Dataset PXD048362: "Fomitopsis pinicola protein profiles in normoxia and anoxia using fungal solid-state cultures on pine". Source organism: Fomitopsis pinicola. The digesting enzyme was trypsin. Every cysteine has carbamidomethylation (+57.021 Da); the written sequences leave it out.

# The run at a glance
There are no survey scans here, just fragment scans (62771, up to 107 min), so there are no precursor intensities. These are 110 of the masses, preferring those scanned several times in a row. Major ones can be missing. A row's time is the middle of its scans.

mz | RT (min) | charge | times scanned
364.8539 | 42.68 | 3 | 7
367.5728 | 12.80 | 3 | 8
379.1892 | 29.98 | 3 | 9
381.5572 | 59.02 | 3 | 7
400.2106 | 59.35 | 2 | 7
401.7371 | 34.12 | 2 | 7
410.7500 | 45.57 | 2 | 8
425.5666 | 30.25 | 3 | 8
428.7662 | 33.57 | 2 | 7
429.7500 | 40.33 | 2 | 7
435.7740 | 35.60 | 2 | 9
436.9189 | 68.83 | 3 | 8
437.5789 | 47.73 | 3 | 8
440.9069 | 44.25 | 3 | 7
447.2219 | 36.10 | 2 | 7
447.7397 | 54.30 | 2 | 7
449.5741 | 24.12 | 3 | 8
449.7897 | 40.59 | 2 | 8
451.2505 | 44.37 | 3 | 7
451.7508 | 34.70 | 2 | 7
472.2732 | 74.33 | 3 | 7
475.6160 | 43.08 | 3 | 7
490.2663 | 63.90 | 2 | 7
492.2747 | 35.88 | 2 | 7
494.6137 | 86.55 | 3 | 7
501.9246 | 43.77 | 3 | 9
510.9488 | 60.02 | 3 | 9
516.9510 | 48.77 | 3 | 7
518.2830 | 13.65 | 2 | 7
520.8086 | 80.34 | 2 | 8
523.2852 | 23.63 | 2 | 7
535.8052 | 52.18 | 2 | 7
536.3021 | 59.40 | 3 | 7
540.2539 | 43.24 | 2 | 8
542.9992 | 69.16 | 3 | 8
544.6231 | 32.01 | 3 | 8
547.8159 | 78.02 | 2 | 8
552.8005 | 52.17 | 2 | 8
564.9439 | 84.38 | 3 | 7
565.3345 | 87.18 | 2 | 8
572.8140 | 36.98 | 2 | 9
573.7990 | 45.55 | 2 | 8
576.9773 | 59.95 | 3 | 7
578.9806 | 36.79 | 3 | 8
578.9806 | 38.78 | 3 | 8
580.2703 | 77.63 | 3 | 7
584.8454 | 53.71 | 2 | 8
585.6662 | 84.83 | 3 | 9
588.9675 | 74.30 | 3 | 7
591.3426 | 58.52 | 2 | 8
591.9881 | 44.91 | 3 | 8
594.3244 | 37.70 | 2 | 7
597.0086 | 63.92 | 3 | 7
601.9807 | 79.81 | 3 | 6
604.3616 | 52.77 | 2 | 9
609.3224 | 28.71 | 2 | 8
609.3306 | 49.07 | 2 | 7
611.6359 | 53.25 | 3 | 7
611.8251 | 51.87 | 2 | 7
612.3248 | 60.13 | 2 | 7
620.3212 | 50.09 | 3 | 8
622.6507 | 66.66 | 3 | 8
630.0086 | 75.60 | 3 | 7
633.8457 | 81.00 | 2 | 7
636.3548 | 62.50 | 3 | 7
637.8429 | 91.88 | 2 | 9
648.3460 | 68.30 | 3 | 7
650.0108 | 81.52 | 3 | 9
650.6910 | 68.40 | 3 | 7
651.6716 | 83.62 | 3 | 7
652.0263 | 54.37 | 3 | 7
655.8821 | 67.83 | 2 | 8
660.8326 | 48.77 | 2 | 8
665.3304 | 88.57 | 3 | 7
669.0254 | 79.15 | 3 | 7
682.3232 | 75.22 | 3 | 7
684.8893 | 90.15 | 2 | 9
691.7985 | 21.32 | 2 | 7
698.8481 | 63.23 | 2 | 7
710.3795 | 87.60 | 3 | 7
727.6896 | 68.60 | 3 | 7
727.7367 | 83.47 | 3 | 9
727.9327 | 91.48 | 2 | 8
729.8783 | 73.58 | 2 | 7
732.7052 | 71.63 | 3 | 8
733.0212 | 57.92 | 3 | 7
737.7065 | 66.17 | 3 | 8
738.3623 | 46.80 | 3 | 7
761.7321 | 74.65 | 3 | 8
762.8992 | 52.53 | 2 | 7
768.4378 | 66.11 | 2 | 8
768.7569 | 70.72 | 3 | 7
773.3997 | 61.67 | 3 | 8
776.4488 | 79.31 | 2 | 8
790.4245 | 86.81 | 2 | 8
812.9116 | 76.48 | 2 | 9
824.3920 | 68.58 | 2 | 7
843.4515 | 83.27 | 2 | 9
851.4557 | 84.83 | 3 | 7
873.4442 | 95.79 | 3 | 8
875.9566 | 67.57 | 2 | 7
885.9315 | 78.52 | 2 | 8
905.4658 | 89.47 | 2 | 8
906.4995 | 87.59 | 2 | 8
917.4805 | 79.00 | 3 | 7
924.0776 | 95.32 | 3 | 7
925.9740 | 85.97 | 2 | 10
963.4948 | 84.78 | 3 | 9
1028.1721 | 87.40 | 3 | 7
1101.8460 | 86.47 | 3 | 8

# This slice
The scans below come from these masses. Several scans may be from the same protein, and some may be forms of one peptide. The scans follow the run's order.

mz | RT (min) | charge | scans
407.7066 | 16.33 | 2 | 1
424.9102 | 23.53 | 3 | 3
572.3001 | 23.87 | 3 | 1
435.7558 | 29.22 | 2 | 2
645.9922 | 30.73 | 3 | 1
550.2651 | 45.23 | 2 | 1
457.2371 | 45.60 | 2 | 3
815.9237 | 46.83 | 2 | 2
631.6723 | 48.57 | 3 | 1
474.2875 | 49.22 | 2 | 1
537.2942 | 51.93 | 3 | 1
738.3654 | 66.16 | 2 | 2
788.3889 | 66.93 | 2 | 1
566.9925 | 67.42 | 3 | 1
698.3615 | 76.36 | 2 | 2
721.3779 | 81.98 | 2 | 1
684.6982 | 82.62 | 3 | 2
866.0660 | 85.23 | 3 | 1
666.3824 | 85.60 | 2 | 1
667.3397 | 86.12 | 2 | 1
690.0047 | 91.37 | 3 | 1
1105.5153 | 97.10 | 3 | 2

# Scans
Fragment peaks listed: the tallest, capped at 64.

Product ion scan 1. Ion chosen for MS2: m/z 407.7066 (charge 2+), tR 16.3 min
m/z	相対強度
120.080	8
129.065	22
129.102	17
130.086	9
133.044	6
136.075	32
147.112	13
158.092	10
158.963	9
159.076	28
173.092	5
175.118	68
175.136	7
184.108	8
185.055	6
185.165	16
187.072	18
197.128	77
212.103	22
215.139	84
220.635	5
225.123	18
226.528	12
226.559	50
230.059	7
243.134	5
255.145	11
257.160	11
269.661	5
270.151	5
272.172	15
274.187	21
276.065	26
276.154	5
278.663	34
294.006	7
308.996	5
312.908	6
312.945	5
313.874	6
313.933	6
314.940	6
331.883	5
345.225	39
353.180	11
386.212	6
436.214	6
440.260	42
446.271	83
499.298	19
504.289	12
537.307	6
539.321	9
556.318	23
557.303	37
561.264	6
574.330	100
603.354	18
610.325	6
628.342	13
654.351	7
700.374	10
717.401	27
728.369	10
Candidates:
1. DAELNPR, good
From: Delta(14)-sterol reductase ERG24 (FOMPIDRAFT_1111610, S8EIY5, Fomitopsis schrenkii)
Identified fragments: 158.092 [y1-17], 159.076 [a2], 175.118 [y1], 187.072 [b2], 255.145 [y2-17], 272.172 [y2], 386.212 [y3], 499.298 [y4], 610.325 [y5-18], 628.342 [y5]

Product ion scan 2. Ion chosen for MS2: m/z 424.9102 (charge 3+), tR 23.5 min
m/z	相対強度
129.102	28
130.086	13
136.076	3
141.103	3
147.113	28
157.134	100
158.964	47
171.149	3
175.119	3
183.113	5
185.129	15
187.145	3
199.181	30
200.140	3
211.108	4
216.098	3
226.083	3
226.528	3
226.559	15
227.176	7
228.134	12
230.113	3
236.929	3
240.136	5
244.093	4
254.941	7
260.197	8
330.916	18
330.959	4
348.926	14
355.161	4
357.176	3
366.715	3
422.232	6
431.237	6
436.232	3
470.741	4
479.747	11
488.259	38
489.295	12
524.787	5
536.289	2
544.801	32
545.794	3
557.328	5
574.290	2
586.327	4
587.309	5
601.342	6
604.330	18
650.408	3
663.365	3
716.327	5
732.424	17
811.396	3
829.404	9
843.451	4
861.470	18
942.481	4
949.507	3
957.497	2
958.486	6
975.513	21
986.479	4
Candidates: none found

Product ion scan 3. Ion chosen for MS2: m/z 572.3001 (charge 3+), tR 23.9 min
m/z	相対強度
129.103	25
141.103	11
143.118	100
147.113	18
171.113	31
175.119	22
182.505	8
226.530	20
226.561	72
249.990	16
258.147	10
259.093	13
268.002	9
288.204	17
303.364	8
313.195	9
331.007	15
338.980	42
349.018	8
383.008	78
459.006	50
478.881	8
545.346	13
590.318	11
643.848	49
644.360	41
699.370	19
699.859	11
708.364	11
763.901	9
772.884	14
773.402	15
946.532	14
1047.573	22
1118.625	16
Candidates:
1. IGSVELEDVEDIIQR, fair
From: Uncharacterized protein (DAEQUDRAFT_759899, A0A165LJI3, Daedalea quercina), if the peptide is right
Identified fragments: 143.118 [a2], 171.113 [b2], 175.119 [y1], 258.147 [b3], 644.360 [y5], 763.901 [y13-18^2], 772.884 [y13^2], 773.402 [y6]

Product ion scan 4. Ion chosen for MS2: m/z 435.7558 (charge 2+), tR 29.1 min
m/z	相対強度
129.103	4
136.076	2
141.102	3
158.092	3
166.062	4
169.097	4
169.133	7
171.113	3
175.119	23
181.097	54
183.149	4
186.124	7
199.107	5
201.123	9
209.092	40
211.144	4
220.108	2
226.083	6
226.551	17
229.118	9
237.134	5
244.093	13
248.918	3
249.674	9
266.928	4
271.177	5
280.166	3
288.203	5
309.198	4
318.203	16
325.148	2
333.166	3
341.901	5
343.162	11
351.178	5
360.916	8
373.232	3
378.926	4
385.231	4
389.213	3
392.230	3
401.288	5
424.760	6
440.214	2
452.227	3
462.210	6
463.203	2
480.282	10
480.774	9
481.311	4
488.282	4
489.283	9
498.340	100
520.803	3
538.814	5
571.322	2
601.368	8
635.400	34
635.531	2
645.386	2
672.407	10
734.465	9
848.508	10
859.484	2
Candidates:
1. TPALVVDR, firm
From: D-serine dehydratase (FOMPIDRAFT_1028122, S8EGY6, Fomitopsis schrenkii)
Identified fragments: 158.092 [y1-17], 171.113 [a2], 175.119 [y1], 181.097 [b2-18], 199.107 [b2], 385.231 [y7^2], 389.213 [y3], 488.282 [y4], 601.368 [y5], 672.407 [y6]
Likely interfering peptide: EPVENVHPIIR [z=3] - 288.203 [y2], 401.288 [y3], 498.340 [y4], 635.400 [y5], 734.465 [y6], 848.508 [y7]

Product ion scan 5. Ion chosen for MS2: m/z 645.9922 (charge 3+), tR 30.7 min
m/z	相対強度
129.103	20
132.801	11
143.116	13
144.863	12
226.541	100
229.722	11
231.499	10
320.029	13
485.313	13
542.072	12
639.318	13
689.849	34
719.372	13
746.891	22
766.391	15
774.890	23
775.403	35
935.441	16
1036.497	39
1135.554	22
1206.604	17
Candidates:
1. GSSGVGLTAAVTTDKETGER, good
From: DNA replication licensing factor MCM3 (FOMPIDRAFT_154174, S8EM26, Fomitopsis schrenkii)
Identified fragments: 639.318 [y12^2], 689.849 [y13^2], 719.372 [y6], 766.391 [y15-17^2], 774.890 [y15^2], 935.441 [y8], 1036.497 [y9], 1135.554 [y10], 1206.604 [y11]

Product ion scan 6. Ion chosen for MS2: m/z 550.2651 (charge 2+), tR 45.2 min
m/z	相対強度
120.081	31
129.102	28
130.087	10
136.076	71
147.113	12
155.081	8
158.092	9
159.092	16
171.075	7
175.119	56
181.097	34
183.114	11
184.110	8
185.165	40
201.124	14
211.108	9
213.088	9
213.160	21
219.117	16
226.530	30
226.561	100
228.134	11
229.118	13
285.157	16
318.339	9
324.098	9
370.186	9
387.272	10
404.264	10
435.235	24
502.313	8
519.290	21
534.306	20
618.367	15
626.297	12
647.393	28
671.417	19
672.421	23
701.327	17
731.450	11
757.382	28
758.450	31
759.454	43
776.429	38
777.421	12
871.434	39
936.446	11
Candidates:
1. YCELVPYR, firm
From: Delta(14)-sterol reductase ERG24 (FOMPIDRAFT_1111610, S8EIY5, Fomitopsis schrenkii)
Identified fragments: 136.076 [Y immonium], 158.092 [y1-17], 175.119 [y1], 324.098 [b2], 435.235 [y3], 534.306 [y4], 647.393 [y5], 776.429 [y6], 936.446 [y7]

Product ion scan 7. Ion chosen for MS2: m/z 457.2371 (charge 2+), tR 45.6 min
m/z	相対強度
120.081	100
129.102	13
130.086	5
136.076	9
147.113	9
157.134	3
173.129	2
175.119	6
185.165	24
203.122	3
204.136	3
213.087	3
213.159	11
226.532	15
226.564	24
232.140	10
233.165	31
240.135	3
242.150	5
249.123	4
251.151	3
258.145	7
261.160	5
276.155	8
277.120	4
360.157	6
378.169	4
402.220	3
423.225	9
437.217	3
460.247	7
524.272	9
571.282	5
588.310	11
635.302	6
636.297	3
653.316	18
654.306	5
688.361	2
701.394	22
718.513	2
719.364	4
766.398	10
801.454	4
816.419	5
Candidates:
1. FLETFEK, firm
From: D-serine dehydratase (FOMPIDRAFT_1028122, S8EGY6, Fomitopsis schrenkii)
Identified fragments: 120.081 [F immonium], 129.102 [y1-18], 130.086 [y1-17], 147.113 [y1], 233.165 [a2], 249.123 [int. TF], 258.145 [y2-18], 261.160 [b2], 276.155 [y2], 277.120 [int. FE], 360.157 [int. ETF-18], 378.169 [int. ETF], 423.225 [y3], 524.272 [y4], 635.302 [y5-18], 653.316 [y5], 766.398 [y6]

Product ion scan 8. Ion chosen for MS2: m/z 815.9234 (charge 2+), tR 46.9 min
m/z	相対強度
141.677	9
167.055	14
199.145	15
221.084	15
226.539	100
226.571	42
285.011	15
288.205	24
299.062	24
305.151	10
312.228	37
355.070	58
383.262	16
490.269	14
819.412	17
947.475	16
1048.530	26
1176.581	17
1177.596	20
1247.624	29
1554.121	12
Candidates:
1. VGGGIAQTQLTDSDIR, good
From: DNA replication licensing factor MCM3 (FOMPIDRAFT_154174, S8EM26, Fomitopsis schrenkii)
Identified fragments: 288.205 [y2], 490.269 [y4], 819.412 [y7], 947.475 [y8], 1048.530 [y9], 1176.581 [y10], 1247.624 [y11]

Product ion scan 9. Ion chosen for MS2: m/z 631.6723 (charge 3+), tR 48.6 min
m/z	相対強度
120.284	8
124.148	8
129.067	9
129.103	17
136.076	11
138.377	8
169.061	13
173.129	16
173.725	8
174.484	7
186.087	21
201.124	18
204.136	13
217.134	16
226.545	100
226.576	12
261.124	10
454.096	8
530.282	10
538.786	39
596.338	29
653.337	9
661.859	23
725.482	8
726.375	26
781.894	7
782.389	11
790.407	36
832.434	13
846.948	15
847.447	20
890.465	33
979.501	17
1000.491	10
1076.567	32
Candidates:
1. ISIQEMPERAPAGQLPR, good
From: DNA replication licensing factor MCM3 (FOMPIDRAFT_154174, S8EM26, Fomitopsis schrenkii)
Identified fragments: 173.129 [a2], 201.124 [b2], 596.338 [y11^2], 653.337 [b12-18^2], 661.859 [y12^2], 726.375 [y13^2], 781.894 [y14-17^2], 782.389 [y14-17^2 iso1], 790.407 [y14^2], 846.948 [y15^2], 847.447 [y15^2 iso1], 890.465 [y16^2]

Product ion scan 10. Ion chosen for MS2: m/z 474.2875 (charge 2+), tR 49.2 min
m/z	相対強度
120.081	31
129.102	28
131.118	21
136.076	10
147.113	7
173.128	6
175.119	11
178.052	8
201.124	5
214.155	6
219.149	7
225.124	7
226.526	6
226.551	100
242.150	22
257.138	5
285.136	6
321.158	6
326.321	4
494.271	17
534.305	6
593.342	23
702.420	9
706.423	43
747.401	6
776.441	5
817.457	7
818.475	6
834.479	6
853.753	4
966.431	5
Candidates:
1. IQLVGVYR, firm
From: DNA replication licensing factor MCM3 (FOMPIDRAFT_154174, S8EM26, Fomitopsis schrenkii)
Identified fragments: 136.076 [Y immonium], 175.119 [y1], 214.155 [a2], 225.124 [b2-17], 242.150 [b2], 321.158 [y2-17], 494.271 [y4], 593.342 [y5], 706.423 [y6], 817.457 [y7-17], 834.479 [y7]

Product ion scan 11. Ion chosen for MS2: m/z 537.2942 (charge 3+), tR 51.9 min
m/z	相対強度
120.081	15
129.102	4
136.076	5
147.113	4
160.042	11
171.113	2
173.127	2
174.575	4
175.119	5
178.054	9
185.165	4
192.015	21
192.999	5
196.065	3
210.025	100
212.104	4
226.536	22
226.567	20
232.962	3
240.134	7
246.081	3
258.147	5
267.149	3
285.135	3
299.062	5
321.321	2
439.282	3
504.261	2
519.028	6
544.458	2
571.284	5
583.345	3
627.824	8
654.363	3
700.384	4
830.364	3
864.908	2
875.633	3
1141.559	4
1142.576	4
Candidates: not identified

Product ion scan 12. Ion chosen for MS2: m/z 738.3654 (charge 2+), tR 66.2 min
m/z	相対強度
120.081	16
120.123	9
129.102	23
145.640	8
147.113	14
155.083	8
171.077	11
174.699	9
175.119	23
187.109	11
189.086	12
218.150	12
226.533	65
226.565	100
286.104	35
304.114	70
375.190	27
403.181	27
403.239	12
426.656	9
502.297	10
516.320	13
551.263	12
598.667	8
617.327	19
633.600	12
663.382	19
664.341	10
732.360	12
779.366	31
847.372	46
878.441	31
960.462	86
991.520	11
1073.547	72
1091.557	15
Candidates:
1. STDVILDDDLVDR, firm
From: DNA replication licensing factor MCM3 (FOMPIDRAFT_154174, S8EM26, Fomitopsis schrenkii)
Identified fragments: 171.077 [b2-18], 175.119 [y1], 189.086 [b2], 286.104 [b3-18], 304.114 [b3], 375.190 [a4], 403.181 [b4], 502.297 [y4], 617.327 [y5], 732.360 [y6], 847.372 [y7], 960.462 [y8], 1073.547 [y9]
Likely interfering peptide: LGEHNIDVLEGNEQFINAAK [z=3] - 147.113 [y1], 218.150 [y2], 663.382 [y6], 664.341 [b6], 779.366 [b7], 878.441 [b8], 991.520 [b9]

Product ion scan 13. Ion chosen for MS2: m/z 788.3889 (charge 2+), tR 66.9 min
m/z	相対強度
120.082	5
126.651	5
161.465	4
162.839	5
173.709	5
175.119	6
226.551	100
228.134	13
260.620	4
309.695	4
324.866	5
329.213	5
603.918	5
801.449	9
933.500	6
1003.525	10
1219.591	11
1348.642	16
Candidates:
1. VQETDAMAAEELLR, good
From: DNA replication licensing factor MCM3 (FOMPIDRAFT_154174, S8EM26, Fomitopsis schrenkii)
Identified fragments: 175.119 [y1], 228.134 [b2], 801.449 [y7], 1003.525 [y9], 1219.591 [y11], 1348.642 [y12]

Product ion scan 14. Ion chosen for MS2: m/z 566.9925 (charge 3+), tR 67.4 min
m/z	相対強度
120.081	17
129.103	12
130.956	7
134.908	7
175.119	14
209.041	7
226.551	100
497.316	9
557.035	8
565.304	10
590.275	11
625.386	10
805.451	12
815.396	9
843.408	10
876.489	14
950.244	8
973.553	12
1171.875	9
Candidates:
1. RAGLVAGTPAFQELLR, good
From: D-serine dehydratase (FOMPIDRAFT_1028122, S8EGY6, Fomitopsis schrenkii)
Identified fragments: 120.081 [F immonium], 175.119 [y1], 497.316 [b5], 625.386 [b7], 805.451 [y6], 876.489 [y7], 973.553 [y8]

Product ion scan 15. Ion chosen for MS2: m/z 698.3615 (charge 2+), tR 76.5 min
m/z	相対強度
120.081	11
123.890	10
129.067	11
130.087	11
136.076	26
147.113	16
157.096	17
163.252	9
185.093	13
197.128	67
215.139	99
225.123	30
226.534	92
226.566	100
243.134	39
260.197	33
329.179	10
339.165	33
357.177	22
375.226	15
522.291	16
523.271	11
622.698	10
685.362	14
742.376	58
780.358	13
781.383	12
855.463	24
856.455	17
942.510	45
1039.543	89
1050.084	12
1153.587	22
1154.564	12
Candidates:
1. ELNPSIGYFDLK, firm
From: Delta(14)-sterol reductase ERG24 (FOMPIDRAFT_1111610, S8EIY5, Fomitopsis schrenkii)
Identified fragments: 120.081 [F immonium], 130.087 [y1-17], 136.076 [Y immonium], 147.113 [y1], 157.096 [int. PS-28], 185.093 [int. PS], 215.139 [a2], 225.123 [b2-18], 243.134 [b2], 260.197 [y2], 329.179 [a3], 339.165 [b3-18], 357.177 [b3], 375.226 [y3], 522.291 [y4], 685.362 [y5], 742.376 [y6], 855.463 [y7], 1039.543 [y9], 1153.587 [y10]

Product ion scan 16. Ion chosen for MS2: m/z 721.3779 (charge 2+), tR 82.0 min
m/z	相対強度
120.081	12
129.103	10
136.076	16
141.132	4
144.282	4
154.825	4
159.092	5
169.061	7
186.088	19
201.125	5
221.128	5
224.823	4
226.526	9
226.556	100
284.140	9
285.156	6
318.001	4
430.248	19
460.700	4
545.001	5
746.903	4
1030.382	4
Candidates:
1. GQVVEDVWVPWK, good
From: D-serine dehydratase (FOMPIDRAFT_1028122, S8EGY6, Fomitopsis schrenkii)
Identified fragments: 129.103 [y1-18], 159.092 [W immonium], 169.061 [b2-17], 186.088 [b2], 285.156 [b3], 430.248 [y3]

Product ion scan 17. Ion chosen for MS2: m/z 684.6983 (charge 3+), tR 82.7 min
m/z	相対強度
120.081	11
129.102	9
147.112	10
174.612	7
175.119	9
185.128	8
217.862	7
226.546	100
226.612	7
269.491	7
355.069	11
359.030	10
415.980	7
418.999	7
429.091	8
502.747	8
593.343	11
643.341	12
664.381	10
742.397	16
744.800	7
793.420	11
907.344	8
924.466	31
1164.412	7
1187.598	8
Candidates:
1. NKTDAIVVSTVMEAYGVVR, good
From: D-serine dehydratase (FOMPIDRAFT_1028122, S8EGY6, Fomitopsis schrenkii)
Identified fragments: 175.119 [y1], 593.343 [y5], 643.341 [b6], 664.381 [y6], 742.397 [b7], 793.420 [y7], 924.466 [y8]

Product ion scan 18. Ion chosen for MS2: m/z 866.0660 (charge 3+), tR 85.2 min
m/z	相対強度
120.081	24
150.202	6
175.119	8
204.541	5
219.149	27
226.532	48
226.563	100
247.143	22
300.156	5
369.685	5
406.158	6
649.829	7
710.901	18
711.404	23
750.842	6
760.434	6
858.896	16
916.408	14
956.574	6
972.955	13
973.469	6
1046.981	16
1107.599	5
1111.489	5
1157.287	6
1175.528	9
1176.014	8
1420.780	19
Candidates:
1. VFEEFLDSESDLYNYRDDIAR, good
From: DNA replication licensing factor MCM3 (FOMPIDRAFT_154174, S8EM26, Fomitopsis schrenkii)
Identified fragments: 120.081 [F immonium], 175.119 [y1], 219.149 [a2], 247.143 [b2], 300.156 [int. DIA], 406.158 [int. FEE], 649.829 [y10^2], 858.896 [y14^2], 916.408 [y15^2], 972.955 [y16^2], 1175.528 [y19^2], 1176.014 [b19^2]

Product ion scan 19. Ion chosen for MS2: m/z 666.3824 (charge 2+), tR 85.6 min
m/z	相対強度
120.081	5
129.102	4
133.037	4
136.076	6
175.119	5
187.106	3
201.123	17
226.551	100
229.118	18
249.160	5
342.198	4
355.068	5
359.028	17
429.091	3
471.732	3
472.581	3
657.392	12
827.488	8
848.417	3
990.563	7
Candidates:
1. DILYGLPVSLNK, good
From: D-serine dehydratase (FOMPIDRAFT_1028122, S8EGY6, Fomitopsis schrenkii)
Identified fragments: 129.102 [y1-18], 136.076 [Y immonium], 201.123 [a2], 229.118 [b2], 342.198 [b3], 657.392 [y6], 827.488 [y8], 990.563 [y9]

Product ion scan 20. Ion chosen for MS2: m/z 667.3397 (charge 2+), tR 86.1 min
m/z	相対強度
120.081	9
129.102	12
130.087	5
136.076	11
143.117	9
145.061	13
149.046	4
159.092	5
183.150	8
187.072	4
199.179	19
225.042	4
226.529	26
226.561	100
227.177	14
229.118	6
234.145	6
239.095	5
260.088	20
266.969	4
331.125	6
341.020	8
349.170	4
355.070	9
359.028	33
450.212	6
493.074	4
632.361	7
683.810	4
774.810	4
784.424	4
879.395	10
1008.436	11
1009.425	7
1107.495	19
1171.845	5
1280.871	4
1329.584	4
Candidates:
1. LLVEGWWGMSR, good
From: Delta(14)-sterol reductase ERG24 (FOMPIDRAFT_1111610, S8EIY5, Fomitopsis schrenkii)
Identified fragments: 159.092 [W immonium], 199.179 [a2], 227.177 [b2], 450.212 [y4], 879.395 [y7], 1008.436 [y8], 1107.495 [y9]

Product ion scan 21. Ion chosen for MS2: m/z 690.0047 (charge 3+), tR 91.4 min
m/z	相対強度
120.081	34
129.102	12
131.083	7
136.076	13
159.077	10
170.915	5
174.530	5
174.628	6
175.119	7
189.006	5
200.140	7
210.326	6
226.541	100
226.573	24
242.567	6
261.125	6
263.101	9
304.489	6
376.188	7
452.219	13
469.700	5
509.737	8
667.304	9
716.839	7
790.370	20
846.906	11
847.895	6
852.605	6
Candidates:
1. FDLLFVVTDDVDENRDR, firm
From: DNA replication licensing factor MCM3 (FOMPIDRAFT_154174, S8EM26, Fomitopsis schrenkii)
Identified fragments: 120.081 [F immonium], 175.119 [y1], 263.101 [b2], 376.188 [b3], 452.219 [y7^2], 509.737 [y8^2], 667.304 [y11^2], 716.839 [y12^2], 790.370 [y13^2], 846.906 [y14^2]

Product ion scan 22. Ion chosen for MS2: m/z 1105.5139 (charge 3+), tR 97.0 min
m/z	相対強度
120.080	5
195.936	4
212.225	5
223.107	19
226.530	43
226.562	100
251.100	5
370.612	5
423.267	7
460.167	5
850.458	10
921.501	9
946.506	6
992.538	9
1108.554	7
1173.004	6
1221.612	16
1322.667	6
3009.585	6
Candidates:
1. SYGSTSASEASSHLSDELNAVNDAAGAALDYLK, tentative
From: D-serine dehydratase (FOMPIDRAFT_1028122, S8EGY6, Fomitopsis schrenkii), if the peptide is right
Identified fragments: 223.107 [a2], 251.100 [b2], 423.267 [y3], 850.458 [y8], 921.501 [y9], 992.538 [y10], 1221.612 [y12]

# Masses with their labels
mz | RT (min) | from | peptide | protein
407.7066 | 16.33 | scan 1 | DAELNPR | Delta(14)-sterol reductase ERG24 (S8EIY5)
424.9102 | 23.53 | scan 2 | unknown | -
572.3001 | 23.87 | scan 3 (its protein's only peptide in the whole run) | IGSVELEDVEDIIQR (uncertain) | Uncharacterized protein (A0A165LJI3), if the peptide is right (rests on one peptide)
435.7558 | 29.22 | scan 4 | TPALVVDR | D-serine dehydratase (S8EGY6)
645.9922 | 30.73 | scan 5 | GSSGVGLTAAVTTDKETGER | DNA replication licensing factor MCM3 (S8EM26)
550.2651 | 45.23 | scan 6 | YCELVPYR | Delta(14)-sterol reductase ERG24 (S8EIY5)
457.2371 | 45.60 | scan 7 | FLETFEK | D-serine dehydratase (S8EGY6)
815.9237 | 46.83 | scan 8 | VGGGIAQTQLTDSDIR | DNA replication licensing factor MCM3 (S8EM26)
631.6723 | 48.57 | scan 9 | ISIQEMPERAPAGQLPR | DNA replication licensing factor MCM3 (S8EM26)
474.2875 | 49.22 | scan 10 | IQLVGVYR | DNA replication licensing factor MCM3 (S8EM26)
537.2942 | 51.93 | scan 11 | unknown | -
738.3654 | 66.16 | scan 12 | STDVILDDDLVDR | DNA replication licensing factor MCM3 (S8EM26)
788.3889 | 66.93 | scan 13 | VQETDAMAAEELLR | DNA replication licensing factor MCM3 (S8EM26)
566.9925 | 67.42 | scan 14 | RAGLVAGTPAFQELLR | D-serine dehydratase (S8EGY6)
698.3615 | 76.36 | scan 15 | ELNPSIGYFDLK | Delta(14)-sterol reductase ERG24 (S8EIY5)
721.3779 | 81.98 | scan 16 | GQVVEDVWVPWK | D-serine dehydratase (S8EGY6)
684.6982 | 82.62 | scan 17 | NKTDAIVVSTVMEAYGVVR | D-serine dehydratase (S8EGY6)
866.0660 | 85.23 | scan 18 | VFEEFLDSESDLYNYRDDIAR | DNA replication licensing factor MCM3 (S8EM26)
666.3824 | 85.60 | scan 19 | DILYGLPVSLNK | D-serine dehydratase (S8EGY6)
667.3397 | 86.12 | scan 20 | LLVEGWWGMSR | Delta(14)-sterol reductase ERG24 (S8EIY5)
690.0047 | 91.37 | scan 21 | FDLLFVVTDDVDENRDR | DNA replication licensing factor MCM3 (S8EM26)
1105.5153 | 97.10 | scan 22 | SYGSTSASEASSHLSDELNAVNDAAGAALDYLK (uncertain) | D-serine dehydratase (S8EGY6), if the peptide is right

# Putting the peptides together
- Scans 1, 6, 15 and 20: 4 peptides of Delta(14)-sterol reductase ERG24 (FOMPIDRAFT_1111610, S8EIY5, Fomitopsis schrenkii). These scans cover residues 11-17, 198-209, 357-367 and 425-432 of its 438 residues.
- Scans 4, 7, 14, 16, 17 and 19: 6 peptides of D-serine dehydratase (FOMPIDRAFT_1028122, S8EGY6, Fomitopsis schrenkii). These scans cover residues 37-44, 87-105, 116-127, 157-163, 183-198 and 424-435 of its 437 residues. Scan 22 may belong here too.
- Scans 5, 8, 9, 10, 12, 13, 18 and 21: 8 peptides of DNA replication licensing factor MCM3 (FOMPIDRAFT_154174, S8EM26, Fomitopsis schrenkii). These scans cover residues 20-40, 205-234, 241-248, 274-289, 377-396, 484-500 and 654-667 of its 836 residues.